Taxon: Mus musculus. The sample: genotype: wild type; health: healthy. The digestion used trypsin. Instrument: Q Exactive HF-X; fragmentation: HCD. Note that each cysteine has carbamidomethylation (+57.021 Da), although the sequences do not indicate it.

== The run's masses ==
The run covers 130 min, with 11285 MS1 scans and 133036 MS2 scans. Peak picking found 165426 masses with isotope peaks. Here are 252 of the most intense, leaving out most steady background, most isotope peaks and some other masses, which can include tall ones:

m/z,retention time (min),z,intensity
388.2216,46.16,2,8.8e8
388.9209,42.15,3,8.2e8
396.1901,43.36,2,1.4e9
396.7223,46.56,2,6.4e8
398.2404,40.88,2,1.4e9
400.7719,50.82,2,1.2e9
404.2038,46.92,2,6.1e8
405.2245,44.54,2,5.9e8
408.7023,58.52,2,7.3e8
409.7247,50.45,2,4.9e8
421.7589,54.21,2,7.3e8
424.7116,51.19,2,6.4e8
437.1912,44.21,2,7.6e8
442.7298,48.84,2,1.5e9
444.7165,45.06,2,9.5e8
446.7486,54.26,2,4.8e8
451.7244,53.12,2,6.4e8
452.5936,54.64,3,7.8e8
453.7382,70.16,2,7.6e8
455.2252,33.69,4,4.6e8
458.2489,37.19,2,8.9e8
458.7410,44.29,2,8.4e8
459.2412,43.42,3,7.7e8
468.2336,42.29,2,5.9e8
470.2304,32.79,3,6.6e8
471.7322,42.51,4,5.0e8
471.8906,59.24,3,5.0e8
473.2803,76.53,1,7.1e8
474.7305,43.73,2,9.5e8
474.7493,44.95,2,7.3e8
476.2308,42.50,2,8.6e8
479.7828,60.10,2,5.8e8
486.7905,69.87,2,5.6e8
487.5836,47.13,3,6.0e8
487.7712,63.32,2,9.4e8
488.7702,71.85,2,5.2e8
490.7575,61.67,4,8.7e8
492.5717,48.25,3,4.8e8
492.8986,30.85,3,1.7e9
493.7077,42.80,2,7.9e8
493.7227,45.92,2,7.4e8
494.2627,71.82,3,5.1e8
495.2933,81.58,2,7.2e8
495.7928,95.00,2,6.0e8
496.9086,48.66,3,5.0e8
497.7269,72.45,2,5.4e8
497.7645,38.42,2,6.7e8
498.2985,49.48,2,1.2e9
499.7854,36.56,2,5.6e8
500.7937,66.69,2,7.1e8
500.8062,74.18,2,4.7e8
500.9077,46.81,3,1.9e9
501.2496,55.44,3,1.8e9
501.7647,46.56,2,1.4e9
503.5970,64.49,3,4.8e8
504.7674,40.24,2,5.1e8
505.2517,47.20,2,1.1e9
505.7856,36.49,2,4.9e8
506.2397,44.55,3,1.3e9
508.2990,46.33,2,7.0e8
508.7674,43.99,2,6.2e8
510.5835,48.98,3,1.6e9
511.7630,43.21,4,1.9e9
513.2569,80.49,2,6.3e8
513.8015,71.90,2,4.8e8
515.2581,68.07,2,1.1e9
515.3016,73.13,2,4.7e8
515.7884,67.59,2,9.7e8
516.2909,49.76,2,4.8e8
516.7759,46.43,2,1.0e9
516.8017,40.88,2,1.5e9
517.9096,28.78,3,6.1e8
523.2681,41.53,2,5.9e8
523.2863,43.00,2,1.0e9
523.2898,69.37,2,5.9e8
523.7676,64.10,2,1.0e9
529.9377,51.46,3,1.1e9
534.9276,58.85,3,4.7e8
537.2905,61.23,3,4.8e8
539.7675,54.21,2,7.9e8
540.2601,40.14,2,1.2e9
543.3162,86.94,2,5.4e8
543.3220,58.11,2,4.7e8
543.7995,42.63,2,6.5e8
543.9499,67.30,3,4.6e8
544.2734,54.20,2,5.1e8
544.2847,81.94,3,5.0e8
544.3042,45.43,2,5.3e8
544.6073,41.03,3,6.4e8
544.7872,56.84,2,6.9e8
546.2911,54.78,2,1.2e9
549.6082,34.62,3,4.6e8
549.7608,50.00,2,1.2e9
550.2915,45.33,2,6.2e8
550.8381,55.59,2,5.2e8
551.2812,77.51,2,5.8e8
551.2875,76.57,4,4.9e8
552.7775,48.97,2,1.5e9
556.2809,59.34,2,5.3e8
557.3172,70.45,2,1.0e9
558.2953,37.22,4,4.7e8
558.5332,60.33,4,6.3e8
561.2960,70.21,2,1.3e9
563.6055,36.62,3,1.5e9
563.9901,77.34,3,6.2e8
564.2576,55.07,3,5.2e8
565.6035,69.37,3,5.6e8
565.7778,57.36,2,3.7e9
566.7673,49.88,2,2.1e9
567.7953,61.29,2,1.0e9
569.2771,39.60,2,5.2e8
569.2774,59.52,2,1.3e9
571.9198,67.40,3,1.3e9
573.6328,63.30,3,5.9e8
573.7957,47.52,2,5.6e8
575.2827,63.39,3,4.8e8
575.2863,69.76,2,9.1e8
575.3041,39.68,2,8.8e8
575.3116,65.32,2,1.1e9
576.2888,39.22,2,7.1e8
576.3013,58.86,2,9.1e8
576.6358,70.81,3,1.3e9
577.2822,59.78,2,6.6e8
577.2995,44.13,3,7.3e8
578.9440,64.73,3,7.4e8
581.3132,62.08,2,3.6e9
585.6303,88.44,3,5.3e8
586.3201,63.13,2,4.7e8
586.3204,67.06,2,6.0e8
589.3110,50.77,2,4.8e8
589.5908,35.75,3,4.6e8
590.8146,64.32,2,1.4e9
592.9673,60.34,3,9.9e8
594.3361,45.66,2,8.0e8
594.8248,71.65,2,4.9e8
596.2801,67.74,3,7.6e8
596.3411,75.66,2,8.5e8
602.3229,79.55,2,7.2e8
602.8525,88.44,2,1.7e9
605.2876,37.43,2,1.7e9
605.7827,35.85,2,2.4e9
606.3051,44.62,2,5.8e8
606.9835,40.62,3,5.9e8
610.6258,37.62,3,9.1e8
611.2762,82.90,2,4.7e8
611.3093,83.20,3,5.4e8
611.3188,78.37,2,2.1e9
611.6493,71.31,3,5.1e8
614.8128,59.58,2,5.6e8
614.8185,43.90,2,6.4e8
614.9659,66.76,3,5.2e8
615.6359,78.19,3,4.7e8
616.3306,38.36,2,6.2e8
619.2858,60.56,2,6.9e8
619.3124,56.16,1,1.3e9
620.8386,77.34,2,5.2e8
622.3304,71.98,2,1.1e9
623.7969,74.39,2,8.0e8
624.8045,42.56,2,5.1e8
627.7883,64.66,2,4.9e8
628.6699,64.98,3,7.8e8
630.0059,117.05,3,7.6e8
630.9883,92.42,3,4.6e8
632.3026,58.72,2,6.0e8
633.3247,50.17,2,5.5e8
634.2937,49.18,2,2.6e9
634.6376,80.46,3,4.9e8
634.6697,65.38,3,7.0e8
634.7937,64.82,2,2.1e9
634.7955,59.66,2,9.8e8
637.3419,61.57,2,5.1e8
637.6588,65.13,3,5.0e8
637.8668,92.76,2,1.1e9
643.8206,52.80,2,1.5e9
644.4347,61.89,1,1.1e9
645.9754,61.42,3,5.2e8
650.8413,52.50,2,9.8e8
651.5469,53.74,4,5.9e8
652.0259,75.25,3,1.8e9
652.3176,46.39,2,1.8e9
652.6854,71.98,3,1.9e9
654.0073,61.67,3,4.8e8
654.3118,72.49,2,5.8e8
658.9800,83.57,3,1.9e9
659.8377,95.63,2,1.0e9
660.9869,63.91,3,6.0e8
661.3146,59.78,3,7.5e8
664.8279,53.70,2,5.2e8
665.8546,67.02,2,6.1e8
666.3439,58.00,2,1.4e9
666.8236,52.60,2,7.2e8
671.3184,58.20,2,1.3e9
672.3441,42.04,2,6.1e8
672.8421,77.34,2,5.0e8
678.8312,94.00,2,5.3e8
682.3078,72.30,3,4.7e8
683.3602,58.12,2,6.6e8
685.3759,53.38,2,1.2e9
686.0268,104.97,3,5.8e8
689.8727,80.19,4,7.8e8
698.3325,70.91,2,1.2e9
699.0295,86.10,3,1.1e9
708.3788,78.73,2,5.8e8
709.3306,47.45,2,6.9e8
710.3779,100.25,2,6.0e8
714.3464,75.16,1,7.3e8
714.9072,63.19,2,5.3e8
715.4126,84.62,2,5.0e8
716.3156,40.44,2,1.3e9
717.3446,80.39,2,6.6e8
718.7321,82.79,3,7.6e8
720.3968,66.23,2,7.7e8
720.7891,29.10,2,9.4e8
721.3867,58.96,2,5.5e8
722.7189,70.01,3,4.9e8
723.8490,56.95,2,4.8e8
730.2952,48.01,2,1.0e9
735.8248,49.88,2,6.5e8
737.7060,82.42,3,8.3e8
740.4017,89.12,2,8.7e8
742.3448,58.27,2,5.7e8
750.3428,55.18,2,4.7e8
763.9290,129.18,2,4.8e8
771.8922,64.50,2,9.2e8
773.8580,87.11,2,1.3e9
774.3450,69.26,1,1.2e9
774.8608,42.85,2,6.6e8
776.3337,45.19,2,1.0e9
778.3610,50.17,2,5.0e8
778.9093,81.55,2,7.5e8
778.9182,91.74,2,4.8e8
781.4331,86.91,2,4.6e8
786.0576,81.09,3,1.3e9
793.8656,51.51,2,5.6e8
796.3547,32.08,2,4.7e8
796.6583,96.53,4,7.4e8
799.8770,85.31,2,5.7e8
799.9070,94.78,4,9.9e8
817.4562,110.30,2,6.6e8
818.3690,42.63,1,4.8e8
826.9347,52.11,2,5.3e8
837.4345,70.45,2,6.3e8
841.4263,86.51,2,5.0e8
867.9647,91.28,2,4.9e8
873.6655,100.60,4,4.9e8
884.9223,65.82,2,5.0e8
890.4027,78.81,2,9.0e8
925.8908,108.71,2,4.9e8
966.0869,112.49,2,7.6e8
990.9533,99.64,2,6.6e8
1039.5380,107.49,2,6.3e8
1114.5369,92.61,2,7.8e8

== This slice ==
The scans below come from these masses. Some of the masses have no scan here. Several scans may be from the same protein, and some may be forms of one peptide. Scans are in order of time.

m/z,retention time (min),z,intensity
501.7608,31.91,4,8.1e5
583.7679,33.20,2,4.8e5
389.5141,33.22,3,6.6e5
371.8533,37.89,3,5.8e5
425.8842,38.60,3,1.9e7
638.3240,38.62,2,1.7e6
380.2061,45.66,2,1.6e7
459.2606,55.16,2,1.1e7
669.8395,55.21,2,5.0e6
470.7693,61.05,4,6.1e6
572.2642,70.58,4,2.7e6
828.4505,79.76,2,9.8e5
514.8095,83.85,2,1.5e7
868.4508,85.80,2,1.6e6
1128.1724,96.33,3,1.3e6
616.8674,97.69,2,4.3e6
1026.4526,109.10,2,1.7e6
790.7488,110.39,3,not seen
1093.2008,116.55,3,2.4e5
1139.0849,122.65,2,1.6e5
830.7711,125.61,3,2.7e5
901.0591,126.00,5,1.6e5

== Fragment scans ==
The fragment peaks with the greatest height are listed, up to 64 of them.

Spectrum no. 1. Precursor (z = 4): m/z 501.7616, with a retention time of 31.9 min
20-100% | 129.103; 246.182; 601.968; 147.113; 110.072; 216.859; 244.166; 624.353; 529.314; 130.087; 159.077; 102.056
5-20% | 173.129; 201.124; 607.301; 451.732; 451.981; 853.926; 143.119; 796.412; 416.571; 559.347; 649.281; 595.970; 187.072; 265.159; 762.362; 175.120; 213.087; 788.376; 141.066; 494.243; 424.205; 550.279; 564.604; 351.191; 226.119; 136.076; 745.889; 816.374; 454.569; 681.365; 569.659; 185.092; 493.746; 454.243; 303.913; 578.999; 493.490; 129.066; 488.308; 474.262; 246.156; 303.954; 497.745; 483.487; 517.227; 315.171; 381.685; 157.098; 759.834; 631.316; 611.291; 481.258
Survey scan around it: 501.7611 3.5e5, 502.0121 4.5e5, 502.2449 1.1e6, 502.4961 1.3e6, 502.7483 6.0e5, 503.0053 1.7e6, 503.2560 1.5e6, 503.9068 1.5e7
Fragment annotation: y1 +K at 147.11 | y4 +PTE at 474.26 | y6(2+) +VQ at 351.19 | y12(2+) at 681.37 | y13(2+) +E at 745.89 | y14(2+) +T at 796.41 | y15(2+) +D at 853.93 | y16(3+) +P at 601.97 | y16(4+) at 451.73 | b2 +IS at 201.12 | y1-H2O at 129.10 | y1-NH3 at 130.09 | a2 at 173.13 | E immonium at 102.06 | y16(4+) M+1 at 451.98
Suggested sequence: ISPDTETSKTDKVQPTEK (0.90)
From: Trans-Golgi network integral membrane protein 1 (Tgoln1, Q62313)

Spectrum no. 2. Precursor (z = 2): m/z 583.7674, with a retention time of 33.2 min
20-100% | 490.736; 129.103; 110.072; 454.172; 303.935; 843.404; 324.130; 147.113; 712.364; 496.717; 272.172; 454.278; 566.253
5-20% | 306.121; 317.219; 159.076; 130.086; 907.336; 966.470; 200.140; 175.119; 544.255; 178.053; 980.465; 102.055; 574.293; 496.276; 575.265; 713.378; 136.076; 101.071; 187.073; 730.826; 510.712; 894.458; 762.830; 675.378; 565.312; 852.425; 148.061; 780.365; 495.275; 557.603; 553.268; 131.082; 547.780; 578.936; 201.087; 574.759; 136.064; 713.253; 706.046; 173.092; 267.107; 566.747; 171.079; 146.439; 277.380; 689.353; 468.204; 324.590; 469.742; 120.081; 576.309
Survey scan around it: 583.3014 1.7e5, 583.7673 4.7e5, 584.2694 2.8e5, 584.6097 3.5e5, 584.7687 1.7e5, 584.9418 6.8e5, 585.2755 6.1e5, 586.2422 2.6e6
Fragment annotation: y1 +K at 147.11 | y3 +GI at 317.22 | y4 +H at 454.28 | y6 +EE at 712.36 | y7 +M at 843.40 | y8 +H at 980.47 | y8(2+) at 490.74 | b2 +GE at 187.07 | b3 +H at 324.13 | b6 +MEE at 713.25 | b8 +HG at 907.34 | b8(2+) at 454.17 | b9(2+) +I at 510.71 | y1-H2O at 129.10 | y1-NH3 at 130.09 | y5-H2O at 565.31 | b3-H2O at 306.12 | a2 at 159.08 | parent-H2O(2+) at 574.76 | internal EH at 267.11 | E immonium at 102.06 | H immonium at 110.07
Suggested sequence: GEHMEEHGIK (0.99)
From: Thioredoxin reductase 1, cytoplasmic (Txnrd1, Q9JMH6)

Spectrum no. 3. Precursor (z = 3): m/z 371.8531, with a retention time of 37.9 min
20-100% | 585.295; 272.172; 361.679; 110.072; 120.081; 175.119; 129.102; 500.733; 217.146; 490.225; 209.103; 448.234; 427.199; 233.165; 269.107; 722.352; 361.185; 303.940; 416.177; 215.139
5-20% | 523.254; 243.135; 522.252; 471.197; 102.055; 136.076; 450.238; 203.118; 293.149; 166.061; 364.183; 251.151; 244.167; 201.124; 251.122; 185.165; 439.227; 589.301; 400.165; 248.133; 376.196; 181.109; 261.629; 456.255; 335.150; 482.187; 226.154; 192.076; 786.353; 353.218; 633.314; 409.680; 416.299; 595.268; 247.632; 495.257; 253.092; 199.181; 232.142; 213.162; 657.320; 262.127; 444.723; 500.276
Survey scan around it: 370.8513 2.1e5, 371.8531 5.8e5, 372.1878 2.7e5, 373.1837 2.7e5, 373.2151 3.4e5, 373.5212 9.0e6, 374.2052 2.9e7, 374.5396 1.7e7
Fragment annotation: y1 +R at 175.12 | y2 +C at 335.15 | y3 +L at 448.23 | y4 +H at 585.30 | y4(2+) at 293.15 | y5 +H at 722.35 | y5(2+) at 361.68 | y6(2+) +M at 427.20 | y7(2+) +F at 500.73 | a2 at 233.17 | internal HL at 251.15 | internal MH at 269.11 | internal FMH at 416.18 | H immonium at 110.07 | F immonium at 120.08
Suggested sequence: IFMHHLCR (0.99)
From: Myb-binding protein 1A (Mybbp1a, Q7TPV4)

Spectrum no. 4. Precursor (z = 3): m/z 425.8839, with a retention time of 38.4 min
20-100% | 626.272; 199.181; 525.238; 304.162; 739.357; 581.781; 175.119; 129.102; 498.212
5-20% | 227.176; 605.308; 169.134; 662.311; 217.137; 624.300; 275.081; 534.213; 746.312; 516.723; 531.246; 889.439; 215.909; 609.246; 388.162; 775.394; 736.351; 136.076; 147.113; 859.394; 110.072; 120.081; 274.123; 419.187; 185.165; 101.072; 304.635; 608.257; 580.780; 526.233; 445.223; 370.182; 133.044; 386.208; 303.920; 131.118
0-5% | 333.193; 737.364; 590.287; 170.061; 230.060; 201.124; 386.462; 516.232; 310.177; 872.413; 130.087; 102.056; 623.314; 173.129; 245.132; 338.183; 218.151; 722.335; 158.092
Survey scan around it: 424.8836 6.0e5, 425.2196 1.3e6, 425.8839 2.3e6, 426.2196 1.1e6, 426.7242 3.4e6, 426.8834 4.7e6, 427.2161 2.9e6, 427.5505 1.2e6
Fragment annotation: y1 +R at 175.12 | y2 +E at 304.16 | y3 +D at 419.19 | y4 +D at 534.21 | y5 +K at 662.31 | y6 +L at 775.39 | y7 +N at 889.44 | y7(2+) at 445.22 | y8(2+) +C at 525.24 | y9(2+) +I at 581.78 | b2 +II at 227.18 | y1-NH3 at 158.09 | y7-NH3 at 872.41 | y8-H2O(2+) at 516.23 | y8-NH3(2+) at 516.72 | a2 at 199.18 | internal IC at 274.12 | internal CN at 275.08 | internal ICN at 388.16 | E immonium at 102.06 | C(cam) immonium at 133.04
Suggested sequence: IICNLKDDER (0.99)
From: Thioredoxin reductase 1, cytoplasmic (Txnrd1, Q9JMH6)

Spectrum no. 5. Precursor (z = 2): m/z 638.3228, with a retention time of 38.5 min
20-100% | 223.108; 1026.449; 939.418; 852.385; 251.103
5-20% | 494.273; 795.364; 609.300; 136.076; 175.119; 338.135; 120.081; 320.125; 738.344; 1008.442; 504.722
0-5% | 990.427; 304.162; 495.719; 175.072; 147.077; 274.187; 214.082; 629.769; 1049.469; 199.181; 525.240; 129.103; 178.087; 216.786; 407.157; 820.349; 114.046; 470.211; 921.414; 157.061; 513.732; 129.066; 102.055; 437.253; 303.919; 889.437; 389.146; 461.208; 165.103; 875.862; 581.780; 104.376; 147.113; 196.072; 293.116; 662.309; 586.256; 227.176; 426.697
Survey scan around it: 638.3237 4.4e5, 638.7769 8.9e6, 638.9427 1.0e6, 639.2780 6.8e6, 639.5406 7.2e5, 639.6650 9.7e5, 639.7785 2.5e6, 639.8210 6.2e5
Same neutral mass as scan 4, at another charge and at about the same time. The peaks in common include scan 4's b2, y1, y2, y5, y7, y8(2+) and y9(2+).
Fragment annotation: y1 +R at 175.12 | y2 +E at 304.16 | y5 +KDD at 662.31 | y7 +NL at 889.44 | y8 +C at 1049.47 | y8(2+) at 525.24 | y9(2+) +I at 581.78 | b2 +II at 227.18 | a2 at 199.18 | E immonium at 102.06
Suggested sequence: IICNLKDDER (0.90)
From: Thioredoxin reductase 1, cytoplasmic (Txnrd1, Q9JMH6)
Probably co-isolated: SYSSGGEDGYVR, 2+, precursor 638.78. Ions: b2 at 251.10 | y2 at 274.19 | b3 at 338.14 | y3 at 437.25 | y4 at 494.27 | y5 at 609.30 | y6 at 738.34 | y7 at 795.36 | y8 at 852.39 | y9 at 939.42 | y10 at 1026.45

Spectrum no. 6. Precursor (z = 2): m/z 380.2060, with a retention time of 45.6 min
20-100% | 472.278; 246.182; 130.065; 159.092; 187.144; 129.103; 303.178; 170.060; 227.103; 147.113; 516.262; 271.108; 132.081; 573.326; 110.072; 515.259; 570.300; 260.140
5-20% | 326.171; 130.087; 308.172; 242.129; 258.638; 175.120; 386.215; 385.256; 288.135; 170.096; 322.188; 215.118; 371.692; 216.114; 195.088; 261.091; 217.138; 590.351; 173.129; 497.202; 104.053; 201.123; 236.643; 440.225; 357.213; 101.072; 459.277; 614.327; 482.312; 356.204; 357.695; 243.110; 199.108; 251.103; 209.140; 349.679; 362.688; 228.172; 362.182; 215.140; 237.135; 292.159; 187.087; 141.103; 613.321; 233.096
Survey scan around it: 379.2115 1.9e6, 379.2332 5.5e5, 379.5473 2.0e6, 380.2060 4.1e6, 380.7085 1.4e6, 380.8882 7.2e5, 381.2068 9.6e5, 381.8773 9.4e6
Fragment annotation: no ion series assigned
Suggested sequence: no peptide assigned

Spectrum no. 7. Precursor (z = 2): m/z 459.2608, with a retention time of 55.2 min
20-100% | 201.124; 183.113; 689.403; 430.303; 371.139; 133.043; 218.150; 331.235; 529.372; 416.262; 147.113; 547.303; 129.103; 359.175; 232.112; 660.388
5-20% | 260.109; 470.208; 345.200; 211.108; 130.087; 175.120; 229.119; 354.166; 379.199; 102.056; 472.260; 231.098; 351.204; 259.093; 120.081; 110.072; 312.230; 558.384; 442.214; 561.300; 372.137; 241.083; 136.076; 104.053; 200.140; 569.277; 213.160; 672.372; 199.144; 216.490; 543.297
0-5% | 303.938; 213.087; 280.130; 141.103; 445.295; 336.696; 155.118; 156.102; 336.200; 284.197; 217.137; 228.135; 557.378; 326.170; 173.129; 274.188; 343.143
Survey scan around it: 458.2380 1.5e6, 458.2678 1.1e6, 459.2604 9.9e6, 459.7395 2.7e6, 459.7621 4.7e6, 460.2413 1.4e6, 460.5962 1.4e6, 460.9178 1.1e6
Fragment annotation: y1 +K at 147.11 | y2 +A at 218.15 | y3 +L at 331.24 | y4 +V at 430.30 | y5 +V at 529.37 | y6 +C at 689.40 | b2 +EV at 229.12 | y1-H2O at 129.10 | y1-NH3 at 130.09 | y2-H2O at 200.14 | y6-NH3 at 672.37 | b2-H2O at 211.11 | b3-H2O at 371.14 | b4-H2O at 470.21 | b5-H2O at 569.28 | a1 at 102.06 | a2 at 201.12 | internal VV at 199.14 | internal VL at 213.16 | internal VC-CO at 232.11 | internal VC at 260.11 | internal VLA at 284.20 | internal VVL at 312.23 | internal VCV at 359.18 | internal CVVL at 472.26 | C(cam) immonium at 133.04
Suggested sequence: EVCVVLAK (0.99)
From: Charged multivesicular body protein 3 (Chmp3, Q9CQ10)

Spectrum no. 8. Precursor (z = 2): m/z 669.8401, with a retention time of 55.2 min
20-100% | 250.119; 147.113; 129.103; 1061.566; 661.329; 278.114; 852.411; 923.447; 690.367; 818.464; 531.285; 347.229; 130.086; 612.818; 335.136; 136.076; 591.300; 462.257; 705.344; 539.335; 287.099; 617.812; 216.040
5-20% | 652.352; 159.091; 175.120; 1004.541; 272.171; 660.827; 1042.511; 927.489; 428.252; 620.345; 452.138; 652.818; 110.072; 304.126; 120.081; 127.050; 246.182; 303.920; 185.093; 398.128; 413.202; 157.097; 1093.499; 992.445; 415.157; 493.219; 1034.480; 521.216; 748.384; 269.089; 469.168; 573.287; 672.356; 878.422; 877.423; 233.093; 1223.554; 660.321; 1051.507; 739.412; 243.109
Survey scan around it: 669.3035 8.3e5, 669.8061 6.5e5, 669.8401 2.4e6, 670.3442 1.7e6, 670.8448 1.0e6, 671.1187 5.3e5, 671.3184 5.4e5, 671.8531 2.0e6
Fragment annotation: y1 +K at 147.11 | y2 +V at 246.18 | y3 +T at 347.23 | y4 +D at 462.26 | y5 +E at 591.30 | y6 +V at 690.37 | y7 +K at 818.46 | y8 +W at 1004.54 | y9 +G at 1061.57 | y9(2+) at 531.29 | y10(2+) +Y at 612.82 | b2 +NY at 278.11 | b3 +G at 335.14 | b4 +W at 521.22 | b6 +KV at 748.38 | b7 +E at 877.42 | b8 +D at 992.45 | b9 +T at 1093.50 | y1-H2O at 129.10 | y1-NH3 at 130.09 | y5-H2O at 573.29 | y6-H2O at 672.36 | a2 at 250.12 | a4 at 493.22 | parent-NH3(2+) at 661.33 | Y immonium at 136.08 | W immonium at 159.09 | b7 M+1 at 878.42
Suggested sequence: NYGWKVEDTVK (0.99)
From: Thioredoxin reductase 1, cytoplasmic (Txnrd1, Q9JMH6)
Probably co-isolated: SPLDSTAEPPAVR, 2+, precursor 670.35. Ions: y1 at 175.12 | b2 at 185.09 | b4 at 413.20 | y5 at 539.34 | y7 at 739.41 | y9 at 927.49

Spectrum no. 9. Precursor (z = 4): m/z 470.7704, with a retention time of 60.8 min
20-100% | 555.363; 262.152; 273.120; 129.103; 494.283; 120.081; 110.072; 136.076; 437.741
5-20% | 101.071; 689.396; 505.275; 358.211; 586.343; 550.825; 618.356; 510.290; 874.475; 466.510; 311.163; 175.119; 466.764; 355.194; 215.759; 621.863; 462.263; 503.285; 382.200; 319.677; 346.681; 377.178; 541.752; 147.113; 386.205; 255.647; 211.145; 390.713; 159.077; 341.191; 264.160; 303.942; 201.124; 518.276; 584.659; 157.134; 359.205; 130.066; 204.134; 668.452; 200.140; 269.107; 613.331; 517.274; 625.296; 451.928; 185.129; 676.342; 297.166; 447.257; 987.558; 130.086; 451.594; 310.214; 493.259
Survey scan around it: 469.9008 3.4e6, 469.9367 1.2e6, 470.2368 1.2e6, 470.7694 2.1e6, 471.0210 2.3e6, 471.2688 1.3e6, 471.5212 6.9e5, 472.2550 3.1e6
Fragment annotation: y1 +R at 175.12 | y2 +S at 262.15 | y3 +D at 377.18 | y4 +K at 505.28 | y5 +L at 618.36 | y6 +A at 689.40 | y8 +GQ at 874.48 | y8(2+) at 437.74 | y9 +L at 987.56 | y9(2+) at 494.28 | y10(2+) +L at 550.83 | y11(2+) +A at 586.34 | y12(2+) +A at 621.86 | y14(3+) +HQ at 503.29 | y16(3+) +LM at 584.66 | b4 at 510.29 | b4(2+) at 255.65 | b5(2+) +Q at 319.68 | b6(2+) +A at 355.19 | b7(2+) +A at 390.71 | b8(2+) +L at 447.26 | b4-NH3 at 493.26 | b5-NH3(2+) at 311.16 | b6-NH3(2+) at 346.68 | b7-NH3(2+) at 382.20 | parent-NH3(4+) at 466.51 | internal AL-CO at 157.13 | internal AL at 185.13 | internal MH at 269.11 | Q immonium at 101.07 | H immonium at 110.07 | parent-NH3(4+) M+1 at 466.76
Suggested sequence: KLMHQAALLGQALKDSR (0.99)
From: Thioredoxin reductase 1, cytoplasmic (Txnrd1, Q9JMH6)

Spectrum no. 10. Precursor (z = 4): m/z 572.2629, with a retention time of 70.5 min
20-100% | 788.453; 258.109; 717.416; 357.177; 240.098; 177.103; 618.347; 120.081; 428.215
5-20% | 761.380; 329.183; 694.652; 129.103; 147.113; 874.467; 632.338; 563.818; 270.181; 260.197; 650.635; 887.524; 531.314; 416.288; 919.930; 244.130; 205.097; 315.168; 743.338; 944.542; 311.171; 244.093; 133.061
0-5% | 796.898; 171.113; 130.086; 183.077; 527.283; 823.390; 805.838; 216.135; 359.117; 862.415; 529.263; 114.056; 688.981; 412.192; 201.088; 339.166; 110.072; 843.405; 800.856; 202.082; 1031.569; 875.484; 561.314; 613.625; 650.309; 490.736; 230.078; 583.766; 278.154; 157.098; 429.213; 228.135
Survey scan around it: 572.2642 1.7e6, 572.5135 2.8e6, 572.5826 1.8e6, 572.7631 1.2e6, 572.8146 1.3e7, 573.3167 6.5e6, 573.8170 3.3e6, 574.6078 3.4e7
Relative to scan 2, this peptide measures about 1119.50 Da heavier. Recurring here: that scan's y1, y7 and y8(2+).
Fragment annotation: y1 +K at 147.11 | y2 +I at 260.20 | y7 at 843.41 | y8(2+) +H at 490.74 | y10(2+) +GE at 583.77 | y13(2+) +NKI at 761.38 | y14(2+) +A at 796.90 | y15(2+) +M at 862.42 | y16(2+) +D at 919.93 | y16(3+) at 613.63 | y18(3+) +DQ at 694.65 | b2 +GF at 205.10 | y1-H2O at 129.10 | y1-NH3 at 130.09 | a2 at 177.10 | H immonium at 110.07 | F immonium at 120.08
Suggested sequence: GFDQDMANKIGEHMEEHGIK (0.99)
From: Thioredoxin reductase 1, cytoplasmic (Txnrd1, Q9JMH6)

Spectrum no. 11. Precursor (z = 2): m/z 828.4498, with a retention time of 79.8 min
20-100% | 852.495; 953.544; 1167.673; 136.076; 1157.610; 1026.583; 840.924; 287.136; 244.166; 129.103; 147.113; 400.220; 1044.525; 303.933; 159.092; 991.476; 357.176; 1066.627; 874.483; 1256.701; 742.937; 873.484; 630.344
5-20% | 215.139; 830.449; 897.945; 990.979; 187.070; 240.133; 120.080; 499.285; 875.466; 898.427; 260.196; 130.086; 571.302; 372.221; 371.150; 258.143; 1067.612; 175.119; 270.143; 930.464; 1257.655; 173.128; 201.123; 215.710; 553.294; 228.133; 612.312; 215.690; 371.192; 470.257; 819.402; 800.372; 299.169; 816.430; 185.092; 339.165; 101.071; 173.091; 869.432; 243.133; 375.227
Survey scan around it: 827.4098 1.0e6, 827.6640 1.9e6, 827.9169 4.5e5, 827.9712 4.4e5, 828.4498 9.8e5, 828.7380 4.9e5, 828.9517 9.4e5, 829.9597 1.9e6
Fragment annotation: y1 +K at 147.11 | y2 +I at 260.20 | y6 at 816.43 | y7 +N at 930.46 | y8 +N at 1044.53 | y9 +I at 1157.61 | b2 +TA at 173.09 | b3 +N at 287.14 | b4 +L at 400.22 | b5 +V at 499.29 | y1-H2O at 129.10 | y1-NH3 at 130.09 | a4 at 372.22 | internal ANL at 299.17 | Q immonium at 101.07 | W immonium at 159.09
Suggested sequence: TANLVINNWNQQIK (0.99)
From: Nostrin (Nostrin, Q6WKZ7)

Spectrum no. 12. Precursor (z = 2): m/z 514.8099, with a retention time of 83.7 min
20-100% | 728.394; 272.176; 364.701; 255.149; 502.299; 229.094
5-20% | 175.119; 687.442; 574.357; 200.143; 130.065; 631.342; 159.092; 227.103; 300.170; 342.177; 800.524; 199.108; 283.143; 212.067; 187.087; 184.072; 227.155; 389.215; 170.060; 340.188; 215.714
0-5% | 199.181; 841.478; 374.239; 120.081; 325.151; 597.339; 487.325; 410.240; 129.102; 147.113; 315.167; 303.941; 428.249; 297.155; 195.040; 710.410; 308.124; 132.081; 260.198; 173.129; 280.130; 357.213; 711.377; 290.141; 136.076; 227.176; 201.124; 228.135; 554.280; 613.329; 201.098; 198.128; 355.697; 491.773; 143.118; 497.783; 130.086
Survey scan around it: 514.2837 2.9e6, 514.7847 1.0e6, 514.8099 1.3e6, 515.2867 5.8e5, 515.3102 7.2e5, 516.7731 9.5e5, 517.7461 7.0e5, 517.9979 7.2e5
Fragment annotation: y1 +K at 147.11 | y2 +L at 260.20 | y3 +N at 374.24 | y4 +L at 487.33 | y5 +S at 574.36 | y6 +L at 687.44 | y7 +L at 800.52 | b2 +NN at 229.09 | b3 +L at 342.18 | y1-H2O at 129.10 | y1-NH3 at 130.09 | y3-NH3 at 357.21 | b2-NH3 at 212.07 | b3-NH3 at 325.15 | a2 at 201.10
Suggested sequence: NNLLSLNLK (0.99)
From: Prolactin-induced protein (Sval1, Q9D2X6)
Probably co-isolated: WLPELVDR, 2+, precursor 514.28. Ions: y1 at 175.12 | b2 at 300.17 | y3 at 389.22 | y4 at 502.30 | y5 at 631.34 | y6 at 728.39 | y7 at 841.48

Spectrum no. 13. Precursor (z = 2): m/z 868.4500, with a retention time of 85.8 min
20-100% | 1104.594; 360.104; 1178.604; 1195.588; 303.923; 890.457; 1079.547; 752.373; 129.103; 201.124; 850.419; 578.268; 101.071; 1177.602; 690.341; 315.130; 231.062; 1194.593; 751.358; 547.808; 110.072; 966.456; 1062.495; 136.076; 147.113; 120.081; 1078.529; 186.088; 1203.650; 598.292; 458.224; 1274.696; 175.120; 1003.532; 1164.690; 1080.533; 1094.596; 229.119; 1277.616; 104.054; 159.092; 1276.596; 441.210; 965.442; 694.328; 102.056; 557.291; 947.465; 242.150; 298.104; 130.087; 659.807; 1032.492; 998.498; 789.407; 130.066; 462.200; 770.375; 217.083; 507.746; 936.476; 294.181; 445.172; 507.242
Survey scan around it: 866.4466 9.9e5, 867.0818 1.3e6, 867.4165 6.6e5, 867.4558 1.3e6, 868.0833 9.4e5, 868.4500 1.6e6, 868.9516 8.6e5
Fragment annotation: y1 +K at 147.11 | y6 at 690.34 | y7 +V at 789.41 | y8 +T at 890.46 | y9 +L at 1003.53 | y10 +T at 1104.59 | y11 +V at 1203.65 | y12 +A at 1274.70 | b2 +AN at 186.09 | b3 +E at 315.13 | b4 +F at 462.20 | b9 at 947.47 | y1-H2O at 129.10 | y1-NH3 at 130.09 | y4-NH3 at 458.22 | b3-NH3 at 298.10 | b4-NH3 at 445.17 | E immonium at 102.06 | F immonium at 120.08
Suggested sequence: ANEFAVTLTVTNNVDK (0.99)
From: Prolactin-induced protein (Sval1, Q9D2X6)

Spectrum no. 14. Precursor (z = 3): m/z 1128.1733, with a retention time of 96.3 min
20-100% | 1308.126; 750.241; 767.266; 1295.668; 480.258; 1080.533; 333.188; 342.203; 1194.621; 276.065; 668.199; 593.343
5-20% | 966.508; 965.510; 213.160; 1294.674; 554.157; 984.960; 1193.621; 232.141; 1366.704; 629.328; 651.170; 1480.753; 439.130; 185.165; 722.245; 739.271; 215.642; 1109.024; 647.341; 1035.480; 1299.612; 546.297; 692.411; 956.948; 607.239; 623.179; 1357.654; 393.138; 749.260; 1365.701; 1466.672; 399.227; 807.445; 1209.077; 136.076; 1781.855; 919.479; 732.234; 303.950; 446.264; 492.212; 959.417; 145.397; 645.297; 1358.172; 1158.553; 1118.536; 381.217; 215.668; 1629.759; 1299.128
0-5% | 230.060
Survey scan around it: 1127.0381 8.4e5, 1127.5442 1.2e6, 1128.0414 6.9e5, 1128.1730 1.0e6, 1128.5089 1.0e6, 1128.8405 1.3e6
Fragment annotation: y4 at 446.26 | y8 at 919.48 | y13 at 1466.67 | y17(2+) at 984.96 | y18(2+) +T at 1035.48 | y19(2+) +F at 1109.02 | y20(2+) +V at 1158.55 | y21(2+) +T at 1209.08 | y23(2+) +PT at 1308.13 | y24(2+) +V at 1357.65 | b2 +CD at 276.07 | b3 +Y at 439.13 | b4 +D at 554.16 | b5 +N at 668.20 | b6 +V at 767.27 | y23-H2O(2+) at 1299.13 | y23-NH3(2+) at 1299.61 | b5-NH3 at 651.17 | b6-H2O at 749.26 | b6-NH3 at 750.24 | a6 at 739.27 | internal VPTT at 399.23 | internal YDNV at 492.21 | internal PTTVF at 546.30 | internal PTTVFT at 647.34 | Y immonium at 136.08
Suggested sequence: CDYDNVPTTVFTPLEYGCCGLSEEKAVEK picked at isotope +1 (0.90)
From: Thioredoxin reductase 1, cytoplasmic (Txnrd1, Q9JMH6)

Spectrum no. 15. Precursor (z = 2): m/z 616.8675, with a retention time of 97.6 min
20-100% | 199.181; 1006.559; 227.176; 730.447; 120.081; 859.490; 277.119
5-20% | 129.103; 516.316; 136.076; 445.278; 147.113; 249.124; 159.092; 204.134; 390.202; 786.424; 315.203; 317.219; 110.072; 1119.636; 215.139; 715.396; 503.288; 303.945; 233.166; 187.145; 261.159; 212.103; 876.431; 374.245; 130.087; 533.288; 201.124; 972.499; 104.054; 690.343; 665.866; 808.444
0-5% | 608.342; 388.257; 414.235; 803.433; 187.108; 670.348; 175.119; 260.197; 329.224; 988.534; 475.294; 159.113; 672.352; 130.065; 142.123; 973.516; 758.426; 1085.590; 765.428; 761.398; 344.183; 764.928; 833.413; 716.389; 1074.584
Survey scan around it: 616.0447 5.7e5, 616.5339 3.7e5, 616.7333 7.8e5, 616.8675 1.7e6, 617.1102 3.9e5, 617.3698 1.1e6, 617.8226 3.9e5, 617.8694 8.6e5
Fragment annotation: y1 +K at 147.11 | y2 +G at 204.13 | y3 +L at 317.22 | y4 +A at 388.26 | y5 +G at 445.28 | y6 +A at 516.32 | y8 +IT at 730.45 | y9 +E at 859.49 | y10 +F at 1006.56 | y11 +L at 1119.64 | b2 +IL at 227.18 | b3 +F at 374.25 | b4 +E at 503.29 | y1-H2O at 129.10 | y1-NH3 at 130.09 | y2-NH3 at 187.11 | a2 at 199.18 | a4 at 475.29 | internal IT-CO at 187.15 | internal IT at 215.14 | internal LF-CO at 233.17 | internal FE-CO at 249.12 | internal LF at 261.16 | internal FE at 277.12 | internal EIT at 344.18 | internal LFE at 390.20 | F immonium at 120.08
Suggested sequence: ILFEITAGALGK (0.99)
From: Charged multivesicular body protein 3 (Chmp3, Q9CQ10)

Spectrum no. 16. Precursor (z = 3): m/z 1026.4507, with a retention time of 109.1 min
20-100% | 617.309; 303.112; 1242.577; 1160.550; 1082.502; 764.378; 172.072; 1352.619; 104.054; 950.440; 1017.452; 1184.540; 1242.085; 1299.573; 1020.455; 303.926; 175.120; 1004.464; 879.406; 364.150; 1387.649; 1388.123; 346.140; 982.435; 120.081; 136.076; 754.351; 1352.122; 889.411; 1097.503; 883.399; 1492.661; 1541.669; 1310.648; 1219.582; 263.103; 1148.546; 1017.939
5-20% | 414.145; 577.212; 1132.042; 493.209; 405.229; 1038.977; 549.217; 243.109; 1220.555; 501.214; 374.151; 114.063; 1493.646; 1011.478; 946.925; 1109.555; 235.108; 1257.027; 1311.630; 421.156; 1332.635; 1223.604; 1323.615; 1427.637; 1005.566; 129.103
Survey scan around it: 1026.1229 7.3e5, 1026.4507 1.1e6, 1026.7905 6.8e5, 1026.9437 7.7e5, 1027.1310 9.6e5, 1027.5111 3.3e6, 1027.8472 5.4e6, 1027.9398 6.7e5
Fragment annotation: y1 +R at 175.12 | y6 at 754.35 | y7 +E at 883.40 | y8 +H at 1020.46 | y11 +LAQ at 1332.64 | y12 +C at 1492.66 | y14(2+) +WV at 889.41 | y15(2+) +D at 946.93 | y16(2+) +A at 982.44 | y17(2+) +L at 1038.98 | y18(2+) +S at 1082.50 | y19(2+) +V at 1132.04 | y20(2+) +G at 1160.55 | y21(2+) +Y at 1242.09 | y22(2+) +Y at 1323.62 | y23(2+) +G at 1352.12 | y24(2+) +A at 1387.65 | b2 +NG at 172.07 | b3 +M at 303.11 | b4 +A at 374.15 | b12 at 1184.54 | b13 +D at 1299.57 | b20(2+) at 1097.50 | b5-NH3 at 414.15 | b6-NH3 at 577.21 | internal NYNT at 493.21 | M immonium at 104.05 | Y immonium at 136.08 | y21(2+) M+1 at 1242.58 | y23(2+) M+1 at 1352.62
Suggested sequence: NGMAGYYGVSLADWVCLAQHESNYNTR picked at isotope +1 (0.25); N(deam)GMAGYYGVSLADWVCLAQHESNYNTR (0.15); something unlisted (0.60)
From: Lysozyme C-2 (Lyz2, P08905), if the peptide is right

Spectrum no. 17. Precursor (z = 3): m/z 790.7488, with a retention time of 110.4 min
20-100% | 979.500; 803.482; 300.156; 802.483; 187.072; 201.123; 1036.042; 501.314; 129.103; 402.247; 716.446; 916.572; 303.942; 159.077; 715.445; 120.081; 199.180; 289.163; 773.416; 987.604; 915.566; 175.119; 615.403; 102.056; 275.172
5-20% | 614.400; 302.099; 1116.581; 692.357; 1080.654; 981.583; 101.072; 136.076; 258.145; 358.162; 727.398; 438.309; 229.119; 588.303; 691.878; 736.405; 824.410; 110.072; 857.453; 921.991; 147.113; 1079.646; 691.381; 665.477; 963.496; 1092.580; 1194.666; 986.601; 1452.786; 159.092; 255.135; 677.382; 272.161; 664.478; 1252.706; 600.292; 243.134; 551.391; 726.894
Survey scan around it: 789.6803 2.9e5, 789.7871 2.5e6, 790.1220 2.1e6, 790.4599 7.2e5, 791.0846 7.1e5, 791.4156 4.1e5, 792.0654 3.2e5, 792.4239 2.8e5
Fragment annotation: y1 +K at 147.11 | y2 +Q at 275.17 | y9 at 1116.58 | y12(2+) +LEL at 736.41 | y15(2+) +ELE at 921.99 | y16(2+) +D at 979.50 | y17(2+) +I at 1036.04 | y18(2+) +L at 1092.58 | b2 +DA at 187.07 | b3 +L at 300.16 | y1-H2O at 129.10 | y2-NH3 at 258.15 | y6-H2O at 727.40 | a2 at 159.08 | a3 at 272.16 | internal IDE at 358.16 | Q immonium at 101.07 | E immonium at 102.06
Suggested sequence: DALIDELELELDQKDELIQK (0.90)
From: Isoform Beta of cGMP-dependent protein kinase 1 (Prkg1, P0C605-2)

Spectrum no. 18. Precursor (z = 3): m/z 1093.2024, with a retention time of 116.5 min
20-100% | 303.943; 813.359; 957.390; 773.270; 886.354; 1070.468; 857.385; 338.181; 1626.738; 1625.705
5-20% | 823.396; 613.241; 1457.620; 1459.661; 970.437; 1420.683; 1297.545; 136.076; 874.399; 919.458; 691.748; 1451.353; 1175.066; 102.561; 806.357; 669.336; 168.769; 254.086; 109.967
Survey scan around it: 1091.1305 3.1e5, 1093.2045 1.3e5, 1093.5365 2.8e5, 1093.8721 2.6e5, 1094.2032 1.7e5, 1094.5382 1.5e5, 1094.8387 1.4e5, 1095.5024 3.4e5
Fragment annotation: y2 +YR at 338.18 | y4 +CD at 613.24 | y5 +C at 773.27 | y6 +L at 886.35 | y7 +A at 957.39 | y8 +L at 1070.47 | y12 at 1457.62 | y14 +PA at 1625.71 | y14(2+) at 813.36 | Y immonium at 136.08
Suggested sequence: LYTSNM(ox)ILVSAINGASPAGGCLLALCCDYR picked at isotope +1 (0.55); LYTSNM(ox)ILVSAIN(deam)GASPAGGCLLALCCDYR (0.20); LYTSNMILVSAINGASP(ox)AGGCLLALCCDYR picked at isotope +1 (0.05); something unlisted (0.20)
From: Enoyl-CoA delta isomerase 1, mitochondrial (Eci1, P42125)

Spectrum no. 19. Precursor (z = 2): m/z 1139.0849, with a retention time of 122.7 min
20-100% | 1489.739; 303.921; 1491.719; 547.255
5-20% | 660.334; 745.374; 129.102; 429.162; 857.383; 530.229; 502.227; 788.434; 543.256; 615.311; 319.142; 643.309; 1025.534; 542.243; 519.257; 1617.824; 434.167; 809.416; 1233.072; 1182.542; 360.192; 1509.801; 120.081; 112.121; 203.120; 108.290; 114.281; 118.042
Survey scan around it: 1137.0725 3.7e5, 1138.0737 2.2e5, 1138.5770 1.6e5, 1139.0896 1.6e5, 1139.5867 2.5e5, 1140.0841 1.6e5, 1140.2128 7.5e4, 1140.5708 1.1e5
Fragment annotation: y6 at 857.38 | y9 +PLD at 1182.54 | y12 +PPI at 1489.74 | y12(2+) at 745.37 | y13 +K at 1617.82 | y13(2+) at 809.42 | b5 at 547.26 | b6 +L at 660.33 | b7 +K at 788.43 | b5-NH3 at 530.23 | b6-NH3 at 643.31 | a5 at 519.26 | internal GNF at 319.14 | internal DGNF at 434.17 | F immonium at 120.08
Suggested sequence: LDGNFLKPPIPLDLMMCFR (0.90)
From: Prolargin (Prelp, Q9JK53)

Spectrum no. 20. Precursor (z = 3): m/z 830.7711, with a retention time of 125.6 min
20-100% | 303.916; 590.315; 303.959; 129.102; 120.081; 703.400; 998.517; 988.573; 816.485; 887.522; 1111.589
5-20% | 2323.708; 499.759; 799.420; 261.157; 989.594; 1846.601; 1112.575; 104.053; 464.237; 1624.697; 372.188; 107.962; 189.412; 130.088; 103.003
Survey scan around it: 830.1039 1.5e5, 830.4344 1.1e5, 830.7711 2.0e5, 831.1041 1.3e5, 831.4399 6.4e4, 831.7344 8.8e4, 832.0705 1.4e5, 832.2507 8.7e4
Fragment annotation: y2 +NK at 261.16 | y5 +SIE at 590.32 | y6 +L at 703.40 | y7 +I at 816.49 | y8 +A at 887.52 | y9 +T at 988.57 | b7 at 799.42 | b9 +QA at 998.52 | b9(2+) at 499.76 | y1-H2O at 129.10 | y1-NH3 at 130.09 | y3-H2O at 372.19 | M immonium at 104.05
Suggested sequence: VDVEKDIQALMEETAILSIENK picked at isotope +2 (0.90)
From: Nostrin (Nostrin, Q6WKZ7)

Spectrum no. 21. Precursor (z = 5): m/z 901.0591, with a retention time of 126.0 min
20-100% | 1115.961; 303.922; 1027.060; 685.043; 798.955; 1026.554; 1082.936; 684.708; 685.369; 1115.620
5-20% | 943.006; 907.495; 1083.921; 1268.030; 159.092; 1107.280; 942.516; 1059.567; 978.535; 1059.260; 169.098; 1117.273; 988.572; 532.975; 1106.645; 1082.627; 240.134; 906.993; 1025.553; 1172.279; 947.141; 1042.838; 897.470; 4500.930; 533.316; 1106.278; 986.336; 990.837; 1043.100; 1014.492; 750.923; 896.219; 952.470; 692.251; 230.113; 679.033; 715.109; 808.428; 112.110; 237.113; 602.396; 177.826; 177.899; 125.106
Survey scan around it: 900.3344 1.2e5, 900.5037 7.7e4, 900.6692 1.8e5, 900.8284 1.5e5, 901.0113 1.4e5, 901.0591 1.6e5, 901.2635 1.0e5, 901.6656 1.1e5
Fragment annotation: no ion series assigned
Suggested sequence: not identified

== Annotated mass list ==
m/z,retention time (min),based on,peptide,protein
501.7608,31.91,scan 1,ISPDTETSKTDKVQPTEK,Tgoln1
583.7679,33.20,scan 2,GEHMEEHGIK,Txnrd1
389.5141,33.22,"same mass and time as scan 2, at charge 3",GEHMEEHGIK,Txnrd1
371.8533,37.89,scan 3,IFMHHLCR,Mybbp1a
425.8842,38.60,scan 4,IICNLKDDER,Txnrd1
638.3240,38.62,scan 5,IICNLKDDER,Txnrd1
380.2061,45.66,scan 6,unknown,-
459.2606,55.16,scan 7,EVCVVLAK,Chmp3
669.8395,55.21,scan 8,NYGWKVEDTVK,Txnrd1
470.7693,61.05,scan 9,KLMHQAALLGQALKDSR,Txnrd1
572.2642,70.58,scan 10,GFDQDMANKIGEHMEEHGIK,Txnrd1
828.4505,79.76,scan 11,TANLVINNWNQQIK,Nostrin
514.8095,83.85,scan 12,NNLLSLNLK,Sval1
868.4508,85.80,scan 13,ANEFAVTLTVTNNVDK,Sval1
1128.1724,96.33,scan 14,CDYDNVPTTVFTPLEYGCCGLSEEKAVEK picked at isotope +1,Txnrd1
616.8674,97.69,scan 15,ILFEITAGALGK,Chmp3
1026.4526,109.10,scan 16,NGMAGYYGVSLADWVCLAQHESNYNTR picked at isotope +1 (only a guess),"Lyz2, if the peptide is right"
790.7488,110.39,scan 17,DALIDELELELDQKDELIQK,Prkg1
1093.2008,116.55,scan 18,LYTSNM(ox)ILVSAINGASPAGGCLLALCCDYR picked at isotope +1 (modification uncertain),Eci1
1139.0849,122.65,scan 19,LDGNFLKPPIPLDLMMCFR,Prelp
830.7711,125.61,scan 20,VDVEKDIQALMEETAILSIENK picked at isotope +2,Nostrin
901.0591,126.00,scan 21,unknown,-

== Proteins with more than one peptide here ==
- Scans 2, 4, 5, 8, 9, 10 and 14: 6 peptides of Thioredoxin reductase 1, cytoplasmic (Txnrd1, Q9JMH6). These scans cover residues 182-209, 341-360, 479-507 and 539-548 of its 613 residues.
- Scans 7 and 15: 2 peptides of Charged multivesicular body protein 3 (Chmp3, Q9CQ10). These scans cover residues 58-65 and 168-179 of its 224 residues.
- Scans 11 and 20: 2 peptides of Nostrin (Nostrin, Q6WKZ7). These scans cover residues 122-135 and 255-276 of its 506 residues.
- Scans 12 and 13: 2 peptides of Prolactin-induced protein (Sval1, Q9D2X6). These scans cover residues 33-41 and 48-63 of its 151 residues.